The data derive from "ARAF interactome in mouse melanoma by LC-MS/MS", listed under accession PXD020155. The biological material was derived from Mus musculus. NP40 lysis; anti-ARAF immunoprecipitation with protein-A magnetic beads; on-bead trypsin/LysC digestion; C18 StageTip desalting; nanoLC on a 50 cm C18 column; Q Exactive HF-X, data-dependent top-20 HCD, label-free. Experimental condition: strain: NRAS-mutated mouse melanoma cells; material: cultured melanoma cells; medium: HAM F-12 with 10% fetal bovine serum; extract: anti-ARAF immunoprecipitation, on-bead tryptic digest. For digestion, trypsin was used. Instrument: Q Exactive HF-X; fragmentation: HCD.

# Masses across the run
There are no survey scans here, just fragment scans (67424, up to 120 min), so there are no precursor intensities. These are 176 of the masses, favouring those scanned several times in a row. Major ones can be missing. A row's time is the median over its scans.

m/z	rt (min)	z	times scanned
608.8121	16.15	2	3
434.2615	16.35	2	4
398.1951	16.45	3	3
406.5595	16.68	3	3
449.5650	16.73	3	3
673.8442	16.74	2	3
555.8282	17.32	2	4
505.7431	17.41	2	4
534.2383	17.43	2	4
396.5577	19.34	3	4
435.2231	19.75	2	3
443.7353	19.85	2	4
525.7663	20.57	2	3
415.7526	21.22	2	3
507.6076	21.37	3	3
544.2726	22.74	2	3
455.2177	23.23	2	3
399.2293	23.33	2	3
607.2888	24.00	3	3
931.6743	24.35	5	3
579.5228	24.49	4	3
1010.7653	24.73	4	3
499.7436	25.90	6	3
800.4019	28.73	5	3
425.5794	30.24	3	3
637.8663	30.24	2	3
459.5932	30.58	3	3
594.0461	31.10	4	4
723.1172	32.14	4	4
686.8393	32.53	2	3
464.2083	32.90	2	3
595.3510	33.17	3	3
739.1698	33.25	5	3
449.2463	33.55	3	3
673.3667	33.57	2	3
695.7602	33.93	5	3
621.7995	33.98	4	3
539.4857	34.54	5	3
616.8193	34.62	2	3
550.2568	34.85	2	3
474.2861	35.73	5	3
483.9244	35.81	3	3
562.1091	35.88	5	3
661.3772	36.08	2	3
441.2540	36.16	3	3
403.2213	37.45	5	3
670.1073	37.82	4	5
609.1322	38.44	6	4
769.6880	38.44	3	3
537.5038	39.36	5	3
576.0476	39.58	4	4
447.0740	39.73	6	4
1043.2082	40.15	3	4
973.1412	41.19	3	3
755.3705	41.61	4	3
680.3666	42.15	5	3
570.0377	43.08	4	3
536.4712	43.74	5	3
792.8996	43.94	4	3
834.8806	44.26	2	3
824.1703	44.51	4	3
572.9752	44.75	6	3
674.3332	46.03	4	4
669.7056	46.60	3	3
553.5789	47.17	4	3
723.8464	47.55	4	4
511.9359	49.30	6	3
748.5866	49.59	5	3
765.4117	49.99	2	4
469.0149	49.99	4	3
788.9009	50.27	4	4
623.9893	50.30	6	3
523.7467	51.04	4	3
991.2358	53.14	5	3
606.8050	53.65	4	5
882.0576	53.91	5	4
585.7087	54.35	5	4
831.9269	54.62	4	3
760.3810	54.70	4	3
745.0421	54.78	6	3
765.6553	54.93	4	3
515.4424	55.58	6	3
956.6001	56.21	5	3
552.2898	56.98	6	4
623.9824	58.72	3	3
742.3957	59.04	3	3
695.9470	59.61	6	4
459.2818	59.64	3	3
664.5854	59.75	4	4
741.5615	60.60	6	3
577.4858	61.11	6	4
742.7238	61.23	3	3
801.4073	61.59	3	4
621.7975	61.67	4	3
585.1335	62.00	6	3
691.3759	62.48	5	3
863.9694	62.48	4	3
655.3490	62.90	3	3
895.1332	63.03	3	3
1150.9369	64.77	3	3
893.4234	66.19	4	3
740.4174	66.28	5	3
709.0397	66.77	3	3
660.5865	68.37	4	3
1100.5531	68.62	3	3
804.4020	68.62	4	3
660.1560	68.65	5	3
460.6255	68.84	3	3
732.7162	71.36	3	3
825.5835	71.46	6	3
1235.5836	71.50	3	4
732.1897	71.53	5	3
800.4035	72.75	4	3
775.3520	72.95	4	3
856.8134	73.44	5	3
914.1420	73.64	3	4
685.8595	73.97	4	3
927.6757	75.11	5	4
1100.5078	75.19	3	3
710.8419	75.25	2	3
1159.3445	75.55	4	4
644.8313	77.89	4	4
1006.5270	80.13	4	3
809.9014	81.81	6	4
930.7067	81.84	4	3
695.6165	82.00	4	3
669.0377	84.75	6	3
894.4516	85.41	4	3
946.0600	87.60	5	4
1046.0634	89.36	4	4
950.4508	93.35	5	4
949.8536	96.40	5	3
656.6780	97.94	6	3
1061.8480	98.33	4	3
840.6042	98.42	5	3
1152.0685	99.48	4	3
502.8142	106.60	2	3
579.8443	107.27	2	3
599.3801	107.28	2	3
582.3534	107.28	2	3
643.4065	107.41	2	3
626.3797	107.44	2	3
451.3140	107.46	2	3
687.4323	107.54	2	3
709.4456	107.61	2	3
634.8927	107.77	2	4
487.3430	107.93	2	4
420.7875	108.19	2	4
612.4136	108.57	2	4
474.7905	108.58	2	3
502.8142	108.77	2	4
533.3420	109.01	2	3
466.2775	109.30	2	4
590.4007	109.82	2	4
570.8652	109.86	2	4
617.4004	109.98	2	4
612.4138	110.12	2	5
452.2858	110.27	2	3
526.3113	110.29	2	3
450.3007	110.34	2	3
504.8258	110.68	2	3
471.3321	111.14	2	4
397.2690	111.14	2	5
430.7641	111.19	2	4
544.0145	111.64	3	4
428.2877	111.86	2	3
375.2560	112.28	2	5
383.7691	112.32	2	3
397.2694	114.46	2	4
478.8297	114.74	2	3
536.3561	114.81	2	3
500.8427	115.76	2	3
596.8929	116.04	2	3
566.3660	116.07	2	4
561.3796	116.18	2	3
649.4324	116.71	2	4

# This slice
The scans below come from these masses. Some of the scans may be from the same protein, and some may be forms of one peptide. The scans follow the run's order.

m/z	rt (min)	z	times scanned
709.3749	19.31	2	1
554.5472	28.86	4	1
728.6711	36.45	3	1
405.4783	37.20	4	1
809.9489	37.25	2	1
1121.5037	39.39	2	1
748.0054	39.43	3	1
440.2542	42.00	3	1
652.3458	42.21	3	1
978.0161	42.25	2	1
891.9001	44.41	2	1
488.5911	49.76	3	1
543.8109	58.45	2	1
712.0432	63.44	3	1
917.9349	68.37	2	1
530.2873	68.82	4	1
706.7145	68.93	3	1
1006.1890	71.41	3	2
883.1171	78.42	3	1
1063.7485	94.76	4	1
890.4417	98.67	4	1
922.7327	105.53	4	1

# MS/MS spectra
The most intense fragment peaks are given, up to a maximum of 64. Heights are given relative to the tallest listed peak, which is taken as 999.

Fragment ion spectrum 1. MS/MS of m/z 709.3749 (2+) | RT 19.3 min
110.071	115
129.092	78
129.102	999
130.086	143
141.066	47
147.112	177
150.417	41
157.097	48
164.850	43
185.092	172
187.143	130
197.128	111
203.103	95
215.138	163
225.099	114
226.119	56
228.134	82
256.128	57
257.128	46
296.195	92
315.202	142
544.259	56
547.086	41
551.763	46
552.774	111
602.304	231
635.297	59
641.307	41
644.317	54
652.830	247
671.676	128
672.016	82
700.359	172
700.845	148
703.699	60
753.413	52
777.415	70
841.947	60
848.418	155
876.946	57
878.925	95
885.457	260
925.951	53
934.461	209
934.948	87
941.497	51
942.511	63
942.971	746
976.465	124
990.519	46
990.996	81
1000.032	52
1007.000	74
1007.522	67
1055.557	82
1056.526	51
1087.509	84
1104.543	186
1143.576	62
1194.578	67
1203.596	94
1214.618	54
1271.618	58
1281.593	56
Peak labels: y1 +K at 147.112, y6 at 635.297, y8 +GR at 848.418, y9 +Q at 976.465, y10 +Q at 1104.543, y10++ at 552.774, y11 +V at 1203.596, y11++ at 602.304, y12++ +T at 652.830, b2 +IT at 215.138, b10 at 1055.557, b12 +SE at 1271.618, y1-H2O at 129.102, y1-NH3 at 130.086, y10-NH3 at 1087.509, y10-NH3++ at 544.259, y12-NH3++ at 644.317, b2-H2O at 197.128, b3-H2O at 296.195, a2 at 187.143, precursor-H2O++ at 700.359
Top candidate: ITVQQGRTGNSEK
Match probability: 99%
From: Pre-mRNA 3'-end-processing factor FIP1 (Fip1l1, Q9D824)

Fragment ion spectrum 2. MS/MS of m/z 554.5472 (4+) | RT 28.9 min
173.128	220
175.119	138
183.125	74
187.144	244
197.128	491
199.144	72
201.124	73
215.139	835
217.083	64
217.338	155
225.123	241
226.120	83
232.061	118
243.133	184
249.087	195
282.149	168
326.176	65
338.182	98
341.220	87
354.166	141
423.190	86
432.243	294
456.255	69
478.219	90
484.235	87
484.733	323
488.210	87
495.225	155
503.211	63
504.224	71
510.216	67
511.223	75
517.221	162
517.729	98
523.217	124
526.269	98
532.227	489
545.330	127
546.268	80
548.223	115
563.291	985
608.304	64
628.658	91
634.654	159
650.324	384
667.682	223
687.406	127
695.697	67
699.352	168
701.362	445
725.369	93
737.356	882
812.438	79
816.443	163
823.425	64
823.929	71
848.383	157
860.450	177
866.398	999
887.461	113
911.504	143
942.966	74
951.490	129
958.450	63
Peak labels: y4 at 432.243, y5 +L at 545.330, y7 +AA at 687.406, y8 +E at 816.443, y16++ at 823.425, y17++ +Q at 887.461, y18++ +Q at 951.490, y18+++ at 634.654, y19+++ +V at 667.682, y20+++ +T at 701.362, b2 +IT at 215.139, y18-NH3++ at 942.966, b2-H2O at 197.128, b11-NH3++ at 563.291, a2 at 187.144, y16++ isotope at 823.929
Top candidate: ITVQQGRTGNSEKEAALPSTK
Match probability: 90%
From: Pre-mRNA 3'-end-processing factor FIP1 (Fip1l1, Q9D824)

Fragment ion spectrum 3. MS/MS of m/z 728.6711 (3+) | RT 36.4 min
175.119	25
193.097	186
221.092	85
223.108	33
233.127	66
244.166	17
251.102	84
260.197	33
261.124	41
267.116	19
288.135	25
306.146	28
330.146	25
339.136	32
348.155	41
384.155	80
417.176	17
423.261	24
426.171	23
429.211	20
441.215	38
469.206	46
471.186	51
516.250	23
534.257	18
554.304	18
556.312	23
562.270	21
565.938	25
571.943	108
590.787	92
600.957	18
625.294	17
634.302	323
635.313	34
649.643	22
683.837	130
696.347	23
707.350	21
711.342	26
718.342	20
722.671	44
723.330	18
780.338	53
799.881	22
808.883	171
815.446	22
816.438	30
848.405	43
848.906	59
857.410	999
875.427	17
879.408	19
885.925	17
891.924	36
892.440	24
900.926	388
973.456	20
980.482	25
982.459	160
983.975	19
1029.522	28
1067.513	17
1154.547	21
Peak labels: y1 +R at 175.119, y12++ at 562.270, y13++ +G at 590.787, y14++ +S at 634.302, y15++ +V at 683.837, y17++ +YS at 808.883, y18++ +P at 857.410, y19++ +S at 900.926, y19+++ at 600.957, y20++ +Y at 982.459, b2 +GY at 221.092, b3 +Y at 384.155, b4 +S at 471.186, y9-NH3 at 875.427, y14-H2O++ at 625.294, y16-H2O++ at 718.342, y17-H2O++ at 799.881, y18-H2O++ at 848.405, y19-H2O++ at 891.924, y20-H2O++ at 973.456, a2 at 193.097, precursor-H2O+++ at 722.671, internal YS-CO at 223.108, internal PY-CO at 233.127, internal YS at 251.102, internal PY at 261.124, internal YSP-H2O at 330.146, internal YSP at 348.155, internal PYSVS at 534.257, y18-H2O++ isotope at 848.906
Top candidate: GYYSPYSVSGSGSTAGSRTGSR
Match probability: 90%
From: Plectin (Plec, Q9QXS1)

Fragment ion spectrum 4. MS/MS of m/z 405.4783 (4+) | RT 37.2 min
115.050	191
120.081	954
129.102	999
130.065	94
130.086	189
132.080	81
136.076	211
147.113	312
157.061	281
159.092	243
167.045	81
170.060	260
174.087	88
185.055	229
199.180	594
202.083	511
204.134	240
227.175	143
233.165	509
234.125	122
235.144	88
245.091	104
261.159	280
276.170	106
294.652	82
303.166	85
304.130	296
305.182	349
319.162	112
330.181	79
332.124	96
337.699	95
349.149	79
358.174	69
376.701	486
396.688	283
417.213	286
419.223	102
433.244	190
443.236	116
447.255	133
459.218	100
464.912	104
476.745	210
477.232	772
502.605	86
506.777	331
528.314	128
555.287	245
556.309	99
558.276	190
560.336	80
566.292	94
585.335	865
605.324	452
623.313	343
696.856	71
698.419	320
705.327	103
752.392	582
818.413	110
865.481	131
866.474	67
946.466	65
Peak labels: y1 +K at 147.113, y2 +G at 204.134, y3 +D at 319.162, y4 +K at 447.255, y5 +L at 560.336, y12++ at 696.856, y12+++ at 464.912, y13+++ +L at 502.605, b2 +IL at 227.175, y1-H2O at 129.102, y1-NH3 at 130.086, y10-H2O++ at 566.292, a2 at 199.180, internal SRAQ at 443.236, Imm-F at 120.081
Top candidate: ILSRAQFDQLKDGK
Match probability: 99%
From: Plectin (Plec, Q9QXS1)
Looks chimeric with: SNFLFKGDGTK, 3+, precursor 405.21. Ions: b2 at 202.083, y3 at 305.182, b3 at 349.149, y5 at 477.232, y6 at 605.324, y7 at 752.392, y8 at 865.481

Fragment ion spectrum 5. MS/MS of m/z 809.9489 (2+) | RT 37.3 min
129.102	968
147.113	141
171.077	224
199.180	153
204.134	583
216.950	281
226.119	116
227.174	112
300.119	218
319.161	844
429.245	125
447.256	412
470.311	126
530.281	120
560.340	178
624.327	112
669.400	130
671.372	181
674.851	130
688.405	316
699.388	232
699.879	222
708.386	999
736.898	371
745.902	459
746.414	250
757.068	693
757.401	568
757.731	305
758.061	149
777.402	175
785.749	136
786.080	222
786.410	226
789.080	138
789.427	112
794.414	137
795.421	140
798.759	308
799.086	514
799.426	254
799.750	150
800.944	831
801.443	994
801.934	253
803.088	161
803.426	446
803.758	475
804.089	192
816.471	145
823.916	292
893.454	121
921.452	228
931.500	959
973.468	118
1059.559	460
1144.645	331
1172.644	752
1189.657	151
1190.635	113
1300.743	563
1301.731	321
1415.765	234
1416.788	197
The same neutral mass as scan 4, in a different charge state and at about the same time. Recurring here: scan 4's b2, y1, y2, y3, y4 and y5.
Peak labels: y1 +K at 147.113, y2 +G at 204.134, y3 +D at 319.161, y4 +K at 447.256, y5 +L at 560.340, y6 +Q at 688.405, y7 +D at 803.426, b2 +IL at 227.174, b4 +SR at 470.311, b6 +AQ at 669.400, b7 +F at 816.471, b8 +D at 931.500, b9 +Q at 1059.559, b9++ at 530.281, b10 +L at 1172.644, b11 +K at 1300.743, b12 +D at 1415.765, b12++ at 708.386, b13++ +G at 736.898, y1-H2O at 129.102, y4-H2O at 429.245, y6-NH3 at 671.372, b12-NH3++ at 699.879, a2 at 199.180, a10 at 1144.645, precursor-H2O++ at 800.944, precursor-NH3++ at 801.443
Top candidate: ILSRAQFDQLKDGK
Match probability: 99%
From: Plectin (Plec, Q9QXS1)

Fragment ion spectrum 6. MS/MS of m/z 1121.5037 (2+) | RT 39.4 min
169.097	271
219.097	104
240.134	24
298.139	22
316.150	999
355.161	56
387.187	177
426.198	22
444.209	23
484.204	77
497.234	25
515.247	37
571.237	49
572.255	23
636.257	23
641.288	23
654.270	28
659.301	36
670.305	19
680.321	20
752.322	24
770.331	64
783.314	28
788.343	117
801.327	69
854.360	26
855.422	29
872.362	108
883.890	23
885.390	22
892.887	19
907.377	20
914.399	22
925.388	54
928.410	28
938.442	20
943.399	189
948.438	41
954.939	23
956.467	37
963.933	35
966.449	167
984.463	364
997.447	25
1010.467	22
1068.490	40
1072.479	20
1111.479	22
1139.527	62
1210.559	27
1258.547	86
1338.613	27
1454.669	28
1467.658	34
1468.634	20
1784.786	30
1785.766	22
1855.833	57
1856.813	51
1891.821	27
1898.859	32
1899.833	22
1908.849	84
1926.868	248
Peak labels: y2 +AE at 219.097, y3 +P at 316.150, y4 +A at 387.187, y12 at 1258.547, y14 +PV at 1454.669, b4 at 444.209, b5 +A at 515.247, b7 +GS at 659.301, b8 +E at 788.343, b9 +P at 885.390, b10 +V at 984.463, b12 +PE at 1210.559, b13 +Q at 1338.613, b14 +E at 1467.658, b17 +STE at 1784.786, b17++ at 892.887, b18 +A at 1855.833, b18++ at 928.410, b19 +A at 1926.868, b19++ at 963.933, y7-H2O at 670.305, b3-NH3 at 298.139, b4-H2O at 426.198, b5-H2O at 497.234, b7-H2O at 641.288, b8-H2O at 770.331, b10-H2O at 966.449, b17-H2O++ at 883.890, b19-H2O at 1908.849, a10 at 956.467, a19 at 1898.859, internal AP at 169.097, internal AAP at 240.134, internal PEQ at 355.161, internal PEQE at 484.204, internal PEQES at 571.237, internal PVPEQE at 680.321
Top candidate: EGKEAGSEPVPEQESTEAAPAE
Match probability: 99%
From: Pre-mRNA 3'-end-processing factor FIP1 (Fip1l1, Q9D824)

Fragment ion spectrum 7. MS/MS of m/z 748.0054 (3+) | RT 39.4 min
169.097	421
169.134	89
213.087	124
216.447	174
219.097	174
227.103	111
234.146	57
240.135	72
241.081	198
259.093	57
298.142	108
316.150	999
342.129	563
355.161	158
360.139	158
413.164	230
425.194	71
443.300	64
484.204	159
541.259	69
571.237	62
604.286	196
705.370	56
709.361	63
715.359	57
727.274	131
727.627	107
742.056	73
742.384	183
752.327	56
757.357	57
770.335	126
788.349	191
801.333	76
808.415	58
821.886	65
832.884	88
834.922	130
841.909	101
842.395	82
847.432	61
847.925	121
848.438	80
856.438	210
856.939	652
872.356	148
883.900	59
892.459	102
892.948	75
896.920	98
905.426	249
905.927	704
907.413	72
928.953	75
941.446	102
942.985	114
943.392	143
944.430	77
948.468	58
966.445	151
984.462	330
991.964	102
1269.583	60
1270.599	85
The same neutral mass as scan 6, at another charge and at about the same time. Shared peaks include scan 6's b8, b10, y2 and y3.
Peak labels: y2 +AE at 219.097, y3 +P at 316.150, b8 at 788.349, b10 +PV at 984.462, b11++ +P at 541.259, b3-NH3 at 298.142, b8-H2O at 770.335, b10-H2O at 966.445, b17-H2O++ at 883.900, internal AAP at 240.135, internal PEQ at 355.161, internal PEQE at 484.204, internal PEQES at 571.237
Top candidate: EGKEAGSEPVPEQESTEAAPAE
Match probability: 60%
From: Pre-mRNA 3'-end-processing factor FIP1 (Fip1l1, Q9D824), if the peptide is right

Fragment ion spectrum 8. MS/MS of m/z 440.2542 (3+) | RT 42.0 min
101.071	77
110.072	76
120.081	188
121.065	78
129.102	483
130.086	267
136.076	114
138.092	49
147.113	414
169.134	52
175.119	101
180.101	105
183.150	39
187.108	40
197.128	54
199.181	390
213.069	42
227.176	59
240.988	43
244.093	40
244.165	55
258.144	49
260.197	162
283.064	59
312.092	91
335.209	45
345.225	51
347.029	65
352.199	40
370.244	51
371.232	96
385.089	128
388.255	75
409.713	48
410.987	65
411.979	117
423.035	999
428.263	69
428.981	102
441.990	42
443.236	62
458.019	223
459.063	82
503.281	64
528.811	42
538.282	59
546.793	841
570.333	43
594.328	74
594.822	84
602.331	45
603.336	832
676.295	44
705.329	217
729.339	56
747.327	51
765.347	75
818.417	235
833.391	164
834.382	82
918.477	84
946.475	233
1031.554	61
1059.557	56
Compared with scan 5, the neutral mass is about 300.14 Da lighter. Recurring here: that scan's b2, b9 and y1. Moved by the same mass: that scan's y5 to 260.197 (y2 here), y6 to 388.255 (y3 here), y7 to 503.281 (y4 here).
Peak labels: y1 +K at 147.113, y2 +L at 260.197, y3 +Q at 388.255, y4 +D at 503.281, y9++ at 546.793, y10++ +L at 603.336, b2 +IL at 227.176, b6++ at 335.209, b9 +FDQ at 1059.557, y1-H2O at 129.102, y1-NH3 at 130.086, y3-H2O at 370.244, y3-NH3 at 371.232, y9-NH3++ at 538.282, y10-H2O++ at 594.328, y10-NH3++ at 594.822, a2 at 199.181, internal DQ at 244.093, internal LSRA at 428.263, internal SRAQ at 443.236, Imm-Q at 101.071, Imm-F at 120.081
Top candidate: ILSRAQFDQLK
Match probability: 99%
From: Plectin (Plec, Q9QXS1)

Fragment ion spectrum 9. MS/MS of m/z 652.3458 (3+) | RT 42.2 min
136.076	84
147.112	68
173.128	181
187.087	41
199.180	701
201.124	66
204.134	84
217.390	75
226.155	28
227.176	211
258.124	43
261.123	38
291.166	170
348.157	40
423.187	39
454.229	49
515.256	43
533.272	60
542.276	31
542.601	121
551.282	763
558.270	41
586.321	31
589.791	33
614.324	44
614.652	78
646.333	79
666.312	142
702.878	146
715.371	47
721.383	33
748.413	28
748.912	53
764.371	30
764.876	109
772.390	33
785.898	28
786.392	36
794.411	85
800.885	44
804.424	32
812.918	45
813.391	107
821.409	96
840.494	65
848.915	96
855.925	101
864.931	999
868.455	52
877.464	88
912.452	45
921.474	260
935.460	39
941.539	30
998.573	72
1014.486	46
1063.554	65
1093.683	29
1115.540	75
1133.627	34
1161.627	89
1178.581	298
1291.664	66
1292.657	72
Peak labels: y1 +K at 147.112, y2 +G at 204.134, y3 +S at 291.166, y4 +Y at 454.229, y5 +P at 551.282, y6 +D at 666.312, y7 +K at 794.411, y9 +GY at 1014.486, y10 +T at 1115.540, y10++ at 558.270, y13++ +RAV at 721.383, y14++ +E at 785.898, y15++ +A at 821.409, y16++ +S at 864.931, y17++ +L at 921.474, y17+++ at 614.652, b2 +LL at 227.176, b8 at 840.494, b9 +T at 941.539, b10 +G at 998.573, b11 +Y at 1161.627, b13++ +KD at 702.878, y5-H2O at 533.272, y16-H2O++ at 855.925, a2 at 199.180, a11 at 1133.627, precursor-H2O+++ at 646.333, internal LS-CO at 173.128, internal LS at 201.124, internal PY at 261.123, internal PYS at 348.157, Imm-Y at 136.076
Top candidate: LLSAERAVTGYKDPYSGK
Match probability: 99%
From: Plectin (Plec, Q9QXS1)

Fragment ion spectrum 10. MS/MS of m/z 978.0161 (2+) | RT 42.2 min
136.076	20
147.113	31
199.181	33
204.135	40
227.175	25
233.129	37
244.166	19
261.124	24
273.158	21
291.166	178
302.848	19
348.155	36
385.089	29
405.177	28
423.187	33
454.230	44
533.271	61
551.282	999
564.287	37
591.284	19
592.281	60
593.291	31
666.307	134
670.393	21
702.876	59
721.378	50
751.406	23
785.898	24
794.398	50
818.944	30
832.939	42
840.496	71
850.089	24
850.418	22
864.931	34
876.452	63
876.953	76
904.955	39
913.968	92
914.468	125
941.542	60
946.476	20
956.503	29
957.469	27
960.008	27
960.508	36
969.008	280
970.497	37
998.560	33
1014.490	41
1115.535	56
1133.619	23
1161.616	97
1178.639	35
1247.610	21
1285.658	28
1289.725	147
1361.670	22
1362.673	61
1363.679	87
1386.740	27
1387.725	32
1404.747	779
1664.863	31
Same neutral mass as scan 9, at another charge and at about the same time. Shared peaks include that scan's y5, y6, y7, y9, y10, y13++, y14++ and y16++.
Peak labels: y1 +K at 147.113, y2 +G at 204.135, y3 +S at 291.166, y4 +Y at 454.230, y5 +P at 551.282, y6 +D at 666.307, y7 +K at 794.398, y8 +Y at 957.469, y9 +G at 1014.490, y10 +T at 1115.535, y12 +AV at 1285.658, y13++ +R at 721.378, y14++ +E at 785.898, y16++ +SA at 864.931, b2 +LL at 227.175, b6 at 670.393, b8 +AV at 840.496, b9 +T at 941.542, b10 +G at 998.560, b11 +Y at 1161.616, b12 +K at 1289.725, b13 +D at 1404.747, b13++ at 702.876, b14++ +P at 751.406, b15 +Y at 1664.863, b15++ at 832.939, b16++ +S at 876.452, b17++ +G at 904.955, y3-H2O at 273.158, y5-H2O at 533.271, b13-H2O at 1386.740, b13-NH3 at 1387.725, a2 at 199.181, precursor-H2O++ at 969.008, internal PY-CO at 233.129, internal PY at 261.124, internal PYS at 348.155, internal PYSG at 405.177, Imm-Y at 136.076, b16++ isotope at 876.953
Top candidate: LLSAERAVTGYKDPYSGK
Match probability: 99%
From: Plectin (Plec, Q9QXS1)

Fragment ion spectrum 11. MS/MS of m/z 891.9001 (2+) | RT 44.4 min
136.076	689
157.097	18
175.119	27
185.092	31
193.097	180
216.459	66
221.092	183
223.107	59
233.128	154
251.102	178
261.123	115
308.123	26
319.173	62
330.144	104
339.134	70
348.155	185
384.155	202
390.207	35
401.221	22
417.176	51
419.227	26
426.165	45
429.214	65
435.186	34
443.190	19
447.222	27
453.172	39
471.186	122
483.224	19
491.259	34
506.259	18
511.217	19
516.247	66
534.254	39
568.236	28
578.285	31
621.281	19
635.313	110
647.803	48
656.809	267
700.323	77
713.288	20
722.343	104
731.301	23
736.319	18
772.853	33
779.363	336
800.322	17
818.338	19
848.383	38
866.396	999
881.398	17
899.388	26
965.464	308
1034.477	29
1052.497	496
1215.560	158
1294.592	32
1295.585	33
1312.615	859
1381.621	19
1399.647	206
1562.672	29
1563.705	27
Relative to scan 3, the neutral mass is about 401.21 Da lighter. Shared peaks include scan 3's b2, b3, b4 and y1. Moved by the same mass, divided by the ion's charge: that scan's y18++ to 656.809 (y14++ here), y19++ to 700.323 (y15++ here).
Peak labels: y1 +R at 175.119, y3 +GS at 319.173, y4 +A at 390.207, y5 +T at 491.259, y6 +S at 578.285, y7 +G at 635.313, y8 +S at 722.343, y9 +G at 779.363, y10 +S at 866.396, y11 +V at 965.464, y12 +S at 1052.497, y13 +Y at 1215.560, y14 +P at 1312.615, y14++ at 656.809, y15 +S at 1399.647, y15++ at 700.323, b2 +GY at 221.092, b3 +Y at 384.155, b4 +S at 471.186, b5 +P at 568.236, b6 +Y at 731.301, b7 +S at 818.338, y10-H2O at 848.383, y12-H2O at 1034.477, y14-H2O at 1294.592, y14-NH3 at 1295.585, y14-H2O++ at 647.803, y15-H2O at 1381.621, y16-H2O++ at 772.853, b4-H2O at 453.172, b6-H2O at 713.288, b7-H2O at 800.322, b8-H2O at 899.388, a2 at 193.097, a4 at 443.190, internal SP-CO at 157.097, internal SP at 185.092, internal YS-CO at 223.107, internal PY-CO at 233.128, internal YS at 251.102, internal PY at 261.123, internal YSP-H2O at 330.144, internal YSP at 348.155, internal SPYS at 435.186, internal PYSV at 447.222, internal YYSP at 511.217, internal PYSVS at 534.254, Imm-Y at 136.076
Top candidate: GYYSPYSVSGSGSTAGSR
Match probability: 99%
From: Plectin (Plec, Q9QXS1)

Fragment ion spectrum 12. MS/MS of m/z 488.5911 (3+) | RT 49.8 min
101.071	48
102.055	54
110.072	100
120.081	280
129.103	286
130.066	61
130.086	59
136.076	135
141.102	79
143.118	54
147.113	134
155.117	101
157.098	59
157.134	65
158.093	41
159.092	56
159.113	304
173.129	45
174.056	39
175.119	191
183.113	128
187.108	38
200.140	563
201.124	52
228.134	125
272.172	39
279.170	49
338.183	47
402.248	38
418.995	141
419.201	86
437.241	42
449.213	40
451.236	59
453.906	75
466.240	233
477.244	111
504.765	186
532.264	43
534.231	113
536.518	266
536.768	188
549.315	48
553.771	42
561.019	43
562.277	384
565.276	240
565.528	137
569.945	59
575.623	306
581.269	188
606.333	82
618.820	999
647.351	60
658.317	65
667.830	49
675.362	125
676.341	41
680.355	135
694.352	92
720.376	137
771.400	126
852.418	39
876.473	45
Peak labels: y1 +R at 175.119, y2 +Y at 338.183, y3 +Q at 466.240, y4 +D at 581.269, y5 +L at 694.352, y7 +SA at 852.418, y8++ +R at 504.765, y9++ +D at 562.277, y10++ +I at 618.820, y11++ +L at 675.362, b2 +NL at 228.134, y1-NH3 at 158.093, y3-NH3 at 449.213, y5-H2O at 676.341, y9-NH3++ at 553.771, a2 at 200.140, Imm-Q at 101.071, Imm-Y at 136.076
Top candidate: NLIDRSALDQYR
Match probability: 99%
From: Plectin (Plec, Q9QXS1)

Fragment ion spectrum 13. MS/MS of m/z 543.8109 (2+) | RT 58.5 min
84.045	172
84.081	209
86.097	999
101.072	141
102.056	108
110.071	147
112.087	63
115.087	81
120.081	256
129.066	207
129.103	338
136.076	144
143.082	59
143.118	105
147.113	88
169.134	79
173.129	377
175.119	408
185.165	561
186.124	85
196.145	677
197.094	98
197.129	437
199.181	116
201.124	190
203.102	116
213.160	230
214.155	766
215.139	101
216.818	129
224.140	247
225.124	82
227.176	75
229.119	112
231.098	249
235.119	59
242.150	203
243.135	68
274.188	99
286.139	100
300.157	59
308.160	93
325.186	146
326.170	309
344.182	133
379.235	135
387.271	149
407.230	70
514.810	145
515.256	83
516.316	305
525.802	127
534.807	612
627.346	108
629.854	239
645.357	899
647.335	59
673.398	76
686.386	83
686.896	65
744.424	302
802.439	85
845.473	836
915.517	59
Peak labels: y1 +R at 175.119, y2 +V at 274.188, y3 +L at 387.271, y4 +E at 516.316, y5 +E at 645.357, y6 +V at 744.424, y7 +T at 845.473, b2 +QI at 242.150, y5-H2O at 627.346, b2-H2O at 224.140, b2-NH3 at 225.124, b3-H2O at 325.186, b3-NH3 at 326.170, a1 at 101.072, a2 at 214.155, precursor-H2O++ at 534.807, internal TV-CO at 173.129, internal LV-CO at 185.165, internal IT-H2O at 197.129, internal TV at 201.124, internal LV at 213.160, internal IT at 215.139, internal VE at 229.119, internal EL at 243.135, Imm-E-H2O at 84.045, Imm-L/I at 86.097, Imm-E at 102.056, Imm-R-NH3 at 112.087
Top candidate: QITVEELVR
Match probability: 99%
From: Plectin (Plec, Q9QXS1)

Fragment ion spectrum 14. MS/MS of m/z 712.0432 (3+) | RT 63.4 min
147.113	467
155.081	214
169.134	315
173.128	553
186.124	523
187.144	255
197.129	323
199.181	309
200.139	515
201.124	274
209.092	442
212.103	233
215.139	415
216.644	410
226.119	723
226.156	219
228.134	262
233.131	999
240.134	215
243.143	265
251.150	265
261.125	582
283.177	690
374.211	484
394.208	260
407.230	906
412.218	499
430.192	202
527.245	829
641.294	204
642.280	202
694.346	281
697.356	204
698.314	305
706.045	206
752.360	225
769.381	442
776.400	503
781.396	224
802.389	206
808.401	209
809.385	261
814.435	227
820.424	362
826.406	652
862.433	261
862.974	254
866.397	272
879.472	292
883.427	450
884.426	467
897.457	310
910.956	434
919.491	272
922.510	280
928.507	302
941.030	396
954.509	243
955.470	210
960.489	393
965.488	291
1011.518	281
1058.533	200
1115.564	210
Peak labels: y1 +K at 147.113, y7 at 820.424, y8 +V at 919.491, y16++ at 910.956, y17++ +V at 960.489, b2 +LT at 215.139, b2-H2O at 197.129, a2 at 187.144, precursor-H2O+++ at 706.045
Top candidate: LTVEEAVRM(ox)GIVGPEFKDK
Match probability: 90%
From: Plectin (Plec, Q9QXS1)

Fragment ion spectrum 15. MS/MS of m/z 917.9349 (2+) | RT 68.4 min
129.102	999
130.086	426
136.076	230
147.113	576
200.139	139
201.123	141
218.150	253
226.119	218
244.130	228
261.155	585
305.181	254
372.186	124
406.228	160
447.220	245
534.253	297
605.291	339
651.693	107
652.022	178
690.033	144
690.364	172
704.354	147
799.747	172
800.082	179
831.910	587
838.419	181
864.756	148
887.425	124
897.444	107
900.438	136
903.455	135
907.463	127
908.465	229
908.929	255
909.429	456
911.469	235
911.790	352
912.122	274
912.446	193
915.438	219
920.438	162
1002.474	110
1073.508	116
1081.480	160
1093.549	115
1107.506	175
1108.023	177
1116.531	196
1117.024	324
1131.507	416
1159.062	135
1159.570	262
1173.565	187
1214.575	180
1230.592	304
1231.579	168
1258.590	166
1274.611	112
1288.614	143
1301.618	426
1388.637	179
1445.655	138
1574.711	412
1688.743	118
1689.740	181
Peak labels: y1 +K at 147.113, y2 +N at 261.155, y4 +GE at 447.220, y5 +S at 534.253, y6 +A at 605.291, y7 +V at 704.354, y9 +SE at 920.438, y14++ at 831.910, b7 at 915.438, b8 +S at 1002.474, b9 +E at 1131.507, b10 +V at 1230.592, b11 +A at 1301.618, b12 +S at 1388.637, b13 +G at 1445.655, b14 +E at 1574.711, b15 +N at 1688.743, y1-H2O at 129.102, y1-NH3 at 130.086, y2-NH3 at 244.130, y3-H2O at 372.186, precursor-H2O++ at 908.929, precursor-NH3++ at 909.429, internal LS at 201.123, Imm-Y at 136.076, b15 isotope at 1689.740
Top candidate: GDYFRYLSEVASGENK
Match probability: 99%
From: 14-3-3 protein beta/alpha (Ywhab, Q9CQV8)

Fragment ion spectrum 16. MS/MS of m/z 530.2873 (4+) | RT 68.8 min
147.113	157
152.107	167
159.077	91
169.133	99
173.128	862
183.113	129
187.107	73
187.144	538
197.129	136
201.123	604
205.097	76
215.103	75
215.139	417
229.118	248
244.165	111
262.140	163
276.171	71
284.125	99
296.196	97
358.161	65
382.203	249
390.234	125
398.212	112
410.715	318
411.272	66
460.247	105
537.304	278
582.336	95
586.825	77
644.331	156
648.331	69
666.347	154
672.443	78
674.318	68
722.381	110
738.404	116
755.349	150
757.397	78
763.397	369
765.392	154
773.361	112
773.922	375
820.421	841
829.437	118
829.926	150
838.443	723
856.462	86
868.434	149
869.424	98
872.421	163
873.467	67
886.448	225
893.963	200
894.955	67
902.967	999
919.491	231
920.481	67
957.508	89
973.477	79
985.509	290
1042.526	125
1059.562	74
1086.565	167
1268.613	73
Compared with scan 14, this peptide measures about 15.99 Da lighter. The peaks in common include that scan's b2, y1, y7 and y8. Shifted by that mass, divided by the ion's charge: scan 14's y16++ to 902.967.
Peak labels: y1 +K at 147.113, y2 +D at 262.140, y3 +K at 390.234, y4 +F at 537.304, y5 +E at 666.347, y6 +P at 763.397, y6++ at 382.203, y7 +G at 820.421, y7++ at 410.715, y8 +V at 919.491, y8++ at 460.247, y13++ at 738.404, y14++ +A at 773.922, y15++ +E at 838.443, y16++ +E at 902.967, b2 +LT at 215.139, b10 at 1086.565, y3-NH3++ at 187.107, y5-H2O at 648.331, y15-H2O++ at 829.437, y15-NH3++ at 829.926, y16-H2O++ at 893.963, b2-H2O at 197.129, b3-H2O at 296.196, b17-NH3++ at 920.481, a2 at 187.144, precursor++ at 1059.562, internal TV-CO at 173.128, internal TV-H2O at 183.113, internal TV at 201.123, internal VE at 229.118, internal FK at 276.171, internal GPE at 284.125, internal VEE at 358.161
Top candidate: LTVEEAVRMGIVGPEFKDK
Match probability: 99%
From: Plectin (Plec, Q9QXS1)

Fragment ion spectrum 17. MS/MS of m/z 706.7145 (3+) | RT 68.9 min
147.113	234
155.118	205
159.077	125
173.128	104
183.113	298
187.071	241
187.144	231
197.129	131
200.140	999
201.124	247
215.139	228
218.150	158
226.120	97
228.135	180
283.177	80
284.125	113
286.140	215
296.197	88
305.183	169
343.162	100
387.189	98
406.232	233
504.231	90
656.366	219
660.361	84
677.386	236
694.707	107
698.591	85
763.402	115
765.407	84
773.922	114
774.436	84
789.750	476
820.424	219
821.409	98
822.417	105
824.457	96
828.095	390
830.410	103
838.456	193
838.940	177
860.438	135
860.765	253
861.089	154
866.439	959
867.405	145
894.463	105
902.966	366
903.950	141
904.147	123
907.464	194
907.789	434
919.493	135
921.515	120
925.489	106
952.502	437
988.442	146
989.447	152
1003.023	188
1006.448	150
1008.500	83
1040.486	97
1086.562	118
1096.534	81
The same neutral mass as scan 16, at another charge and at about the same time. The peaks in common include scan 16's b10, y1, y6, y7, y8, y14++, y15++ and y16++.
Peak labels: y1 +K at 147.113, y6 at 763.402, y7 +G at 820.424, y8 +V at 919.493, y14++ at 773.922, y15++ +E at 838.456, y16++ +E at 902.966, y17++ +V at 952.502, y18++ +T at 1003.023, b2 +LT at 215.139, b10 at 1086.562, y14-NH3++ at 765.407, y16-NH3++ at 894.463, b2-H2O at 197.129, b3-H2O at 296.197, a2 at 187.144, internal GPE at 284.125
Top candidate: LTVEEAVRMGIVGPEFKDK
Match probability: 99%
From: Plectin (Plec, Q9QXS1)

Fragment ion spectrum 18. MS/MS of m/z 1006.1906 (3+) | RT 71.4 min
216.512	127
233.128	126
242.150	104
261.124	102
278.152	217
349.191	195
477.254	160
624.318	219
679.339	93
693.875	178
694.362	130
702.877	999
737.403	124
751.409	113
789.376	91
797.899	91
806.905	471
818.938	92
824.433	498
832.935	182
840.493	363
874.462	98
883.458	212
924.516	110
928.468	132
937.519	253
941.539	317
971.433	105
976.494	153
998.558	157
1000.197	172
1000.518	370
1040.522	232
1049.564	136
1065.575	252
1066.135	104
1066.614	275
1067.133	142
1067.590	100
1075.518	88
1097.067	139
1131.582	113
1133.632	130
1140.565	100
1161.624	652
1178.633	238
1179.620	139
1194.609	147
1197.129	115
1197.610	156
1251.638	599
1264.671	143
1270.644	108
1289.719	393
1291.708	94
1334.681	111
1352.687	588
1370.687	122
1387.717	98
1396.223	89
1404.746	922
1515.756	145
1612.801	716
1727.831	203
Peak labels: y2 +MK at 278.152, y3 +A at 349.191, y4 +Q at 477.254, y5 +F at 624.318, y6 +L at 737.403, y7 +S at 824.433, y8 +I at 937.519, y9 +Q at 1065.575, y10 +E at 1194.609, y11 +G at 1251.638, y12 +T at 1352.687, y13 +Y at 1515.756, y14 +P at 1612.801, y14++ at 806.905, y15 +D at 1727.831, y16++ +K at 928.468, b8 at 840.493, b9 +T at 941.539, b10 +G at 998.558, b11 +Y at 1161.624, b12 +K at 1289.719, b13 +D at 1404.746, b13++ at 702.877, b14++ +P at 751.409, b15++ +Y at 832.935, b16++ +T at 883.458, b18++ +GE at 976.494, b19++ +Q at 1040.522, b20++ +I at 1097.067, b21++ +S at 1140.565, b22++ +L at 1197.129, b23++ +F at 1270.644, b24++ +Q at 1334.681, y2-NH3 at 261.124, y14-H2O++ at 797.899, b9-NH3 at 924.516, b13-NH3 at 1387.717, b13-H2O++ at 693.875, b13-NH3++ at 694.362, b16-H2O++ at 874.462, b21-H2O++ at 1131.582, a11 at 1133.632, precursor-NH3+++ at 1000.518, internal QI at 242.150
Top candidate: LLSAERAVTGYKDPYTGEQISLFQAMK
Match probability: 99%
From: Plectin (Plec, Q9QXS1)

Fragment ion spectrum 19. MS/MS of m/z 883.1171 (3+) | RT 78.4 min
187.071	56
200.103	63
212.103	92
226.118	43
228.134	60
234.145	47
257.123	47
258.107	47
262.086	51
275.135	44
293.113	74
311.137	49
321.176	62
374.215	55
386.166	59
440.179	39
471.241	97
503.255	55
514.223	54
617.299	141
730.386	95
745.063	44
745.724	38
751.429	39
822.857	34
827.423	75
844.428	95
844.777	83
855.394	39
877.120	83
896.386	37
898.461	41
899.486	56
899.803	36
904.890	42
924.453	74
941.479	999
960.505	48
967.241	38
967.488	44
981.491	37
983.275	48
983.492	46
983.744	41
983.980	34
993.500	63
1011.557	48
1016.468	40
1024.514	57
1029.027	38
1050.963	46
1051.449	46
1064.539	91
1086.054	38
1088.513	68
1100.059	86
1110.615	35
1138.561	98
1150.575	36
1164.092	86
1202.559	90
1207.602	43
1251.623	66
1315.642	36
Peak labels: y2 +SK at 234.145, y3 +S at 321.176, y15++ at 751.429, y24+++ at 844.777, b2 +DA at 187.071, b18++ at 993.500, b19++ +A at 1029.027, b20++ +A at 1064.539, b21++ +A at 1100.059, b22++ +Q at 1164.092, b23++ +S at 1207.602, precursor-H2O+++ at 877.120
Top candidate: DALDRSMVEEGTGLRLLEAAAQSSK
Match probability: 90%
From: Plectin (Plec, Q9QXS1)

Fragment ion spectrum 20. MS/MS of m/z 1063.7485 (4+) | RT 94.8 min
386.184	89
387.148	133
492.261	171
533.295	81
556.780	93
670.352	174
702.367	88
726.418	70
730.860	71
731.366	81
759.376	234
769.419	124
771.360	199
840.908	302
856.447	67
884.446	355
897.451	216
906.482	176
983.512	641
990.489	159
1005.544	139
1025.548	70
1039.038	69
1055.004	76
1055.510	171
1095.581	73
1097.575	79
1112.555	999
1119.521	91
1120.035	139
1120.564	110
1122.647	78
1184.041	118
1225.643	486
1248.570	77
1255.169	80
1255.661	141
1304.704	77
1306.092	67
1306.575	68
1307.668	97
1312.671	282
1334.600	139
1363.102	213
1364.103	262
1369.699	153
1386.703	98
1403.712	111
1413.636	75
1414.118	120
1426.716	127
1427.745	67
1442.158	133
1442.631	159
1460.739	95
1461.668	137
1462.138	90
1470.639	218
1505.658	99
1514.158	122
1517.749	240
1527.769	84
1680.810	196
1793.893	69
Peak labels: y5 at 533.295, y6 +H at 670.352, y7 +V at 769.419, y8 +H at 906.482, y9 +V at 1005.544, y10 +D at 1120.564, y12 +PW at 1403.712, y13 +G at 1460.739, y13++ at 730.860, y14 +G at 1517.749, y14++ at 759.376, y15 +Y at 1680.810, y15++ at 840.908, y16 +L at 1793.893, y16++ at 897.451, y17++ +W at 990.489, y18++ +E at 1055.004, y19++ +E at 1119.521, y20++ +E at 1184.041, y21++ +E at 1248.570, y22++ +D at 1306.092, y23++ +G at 1334.600, y24++ +G at 1363.102, y25++ +T at 1413.636, y26++ +G at 1442.158, y27++ +G at 1470.639, y28++ +S at 1514.158, b4 at 387.148, b7 +VER at 771.360, b7++ at 386.184, b8 +L at 884.446, b9 +V at 983.512, b9++ at 492.261, b10 +E at 1112.555, b10++ at 556.780, b11 +L at 1225.643, b12 +S at 1312.671, b13 +G at 1369.699, b14 +G at 1426.716, b15 +T at 1527.769, y27-H2O++ at 1461.668, y27-NH3++ at 1462.138, y28-NH3++ at 1505.658, a8 at 856.447, y13++ isotope at 731.366, y18++ isotope at 1055.510
Top candidate: (ac)-SAGEVERLVELSGGTGGDEEEEWLYGGPWDVHVHSDLAK
Match probability: 99%
From: Pre-mRNA 3'-end-processing factor FIP1 (Fip1l1, Q9D824)

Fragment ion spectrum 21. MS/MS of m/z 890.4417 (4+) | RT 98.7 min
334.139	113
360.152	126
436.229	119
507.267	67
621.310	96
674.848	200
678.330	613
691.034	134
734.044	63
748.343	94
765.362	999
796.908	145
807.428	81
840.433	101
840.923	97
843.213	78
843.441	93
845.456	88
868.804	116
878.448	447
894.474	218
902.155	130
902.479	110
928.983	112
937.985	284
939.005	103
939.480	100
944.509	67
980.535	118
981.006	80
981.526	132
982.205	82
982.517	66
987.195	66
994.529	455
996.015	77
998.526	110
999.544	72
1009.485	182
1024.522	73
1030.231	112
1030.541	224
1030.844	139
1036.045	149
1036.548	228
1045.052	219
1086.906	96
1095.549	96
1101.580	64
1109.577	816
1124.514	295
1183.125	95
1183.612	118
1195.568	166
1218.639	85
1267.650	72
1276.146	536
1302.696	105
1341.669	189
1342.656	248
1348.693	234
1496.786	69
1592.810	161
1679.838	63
Peak labels: no assignments
Top candidate: no reliable match

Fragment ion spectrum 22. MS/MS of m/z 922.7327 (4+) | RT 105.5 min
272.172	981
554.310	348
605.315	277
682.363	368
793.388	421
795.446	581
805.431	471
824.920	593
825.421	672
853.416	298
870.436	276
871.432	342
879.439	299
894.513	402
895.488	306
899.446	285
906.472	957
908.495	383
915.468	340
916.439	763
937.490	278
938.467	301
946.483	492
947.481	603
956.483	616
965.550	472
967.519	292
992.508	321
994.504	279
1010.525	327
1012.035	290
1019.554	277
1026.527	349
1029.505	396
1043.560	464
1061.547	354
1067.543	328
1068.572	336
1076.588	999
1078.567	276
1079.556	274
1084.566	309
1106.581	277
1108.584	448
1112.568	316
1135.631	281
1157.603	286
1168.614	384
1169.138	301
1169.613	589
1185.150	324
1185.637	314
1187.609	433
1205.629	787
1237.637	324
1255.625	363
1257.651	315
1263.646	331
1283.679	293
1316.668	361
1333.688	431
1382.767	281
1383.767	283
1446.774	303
Peak labels: y5 at 605.315, y7 +SI at 805.431, y8 +T at 906.472, y9 +L at 1019.554, y10 +G at 1076.588, y11 +E at 1205.629, y12 +Q at 1333.688, y13 +L at 1446.774, b12 at 1382.767, b15++ +MDE at 879.439, y11-H2O at 1187.609, y12-NH3 at 1316.668, y20-NH3++ at 1079.556, b8-NH3 at 895.488, b15-H2O++ at 870.436, b17-H2O++ at 956.483, b20-H2O++ at 1112.568, b21-NH3++ at 1169.613, b12 isotope at 1383.767
Top candidate: QITVEELVRSQVMDEATALQLQEGLTSIEEVTK
Match probability: 90%
From: Plectin (Plec, Q9QXS1)

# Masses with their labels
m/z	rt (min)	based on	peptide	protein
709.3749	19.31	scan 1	ITVQQGRTGNSEK	Fip1l1
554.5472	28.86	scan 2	ITVQQGRTGNSEKEAALPSTK	Fip1l1
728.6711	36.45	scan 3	GYYSPYSVSGSGSTAGSRTGSR	Plec
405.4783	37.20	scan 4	ILSRAQFDQLKDGK	Plec
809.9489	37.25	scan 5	ILSRAQFDQLKDGK	Plec
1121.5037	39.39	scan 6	EGKEAGSEPVPEQESTEAAPAE	Fip1l1
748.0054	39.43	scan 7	EGKEAGSEPVPEQESTEAAPAE (uncertain)	Fip1l1, if the peptide is right
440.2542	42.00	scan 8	ILSRAQFDQLK	Plec
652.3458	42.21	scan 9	LLSAERAVTGYKDPYSGK	Plec
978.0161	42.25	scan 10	LLSAERAVTGYKDPYSGK	Plec
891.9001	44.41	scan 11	GYYSPYSVSGSGSTAGSR	Plec
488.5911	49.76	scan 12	NLIDRSALDQYR	Plec
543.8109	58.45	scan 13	QITVEELVR	Plec
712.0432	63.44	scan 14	LTVEEAVRM(ox)GIVGPEFKDK	Plec
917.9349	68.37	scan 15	GDYFRYLSEVASGENK	Ywhab
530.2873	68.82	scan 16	LTVEEAVRMGIVGPEFKDK	Plec
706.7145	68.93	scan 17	LTVEEAVRMGIVGPEFKDK	Plec
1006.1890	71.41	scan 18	LLSAERAVTGYKDPYTGEQISLFQAMK	Plec
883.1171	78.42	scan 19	DALDRSMVEEGTGLRLLEAAAQSSK	Plec
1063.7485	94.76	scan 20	(ac)-SAGEVERLVELSGGTGGDEEEEWLYGGPWDVHVHSDLAK	Fip1l1
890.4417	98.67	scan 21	unknown	-
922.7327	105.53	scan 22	QITVEELVRSQVMDEATALQLQEGLTSIEEVTK	Plec

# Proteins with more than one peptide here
- Scans 1, 2, 6 and 20: 4 peptides of Pre-mRNA 3'-end-processing factor FIP1 (Fip1l1, Q9D824). These scans cover residues 2-40, 210-230 and 560-581 of its 581 residues. Scan 7 may belong here too.
- Scans 3, 4, 5, 8, 9, 10, 11, 12, 13, 14, 16, 17, 18, 19 and 22: 11 peptides of Plectin (Plec, Q9QXS1). These scans cover residues 2911-2937, 3466-3479, 4035-4067, 4129-4165, 4356-4367 and 4592-4638 of its 4691 residues.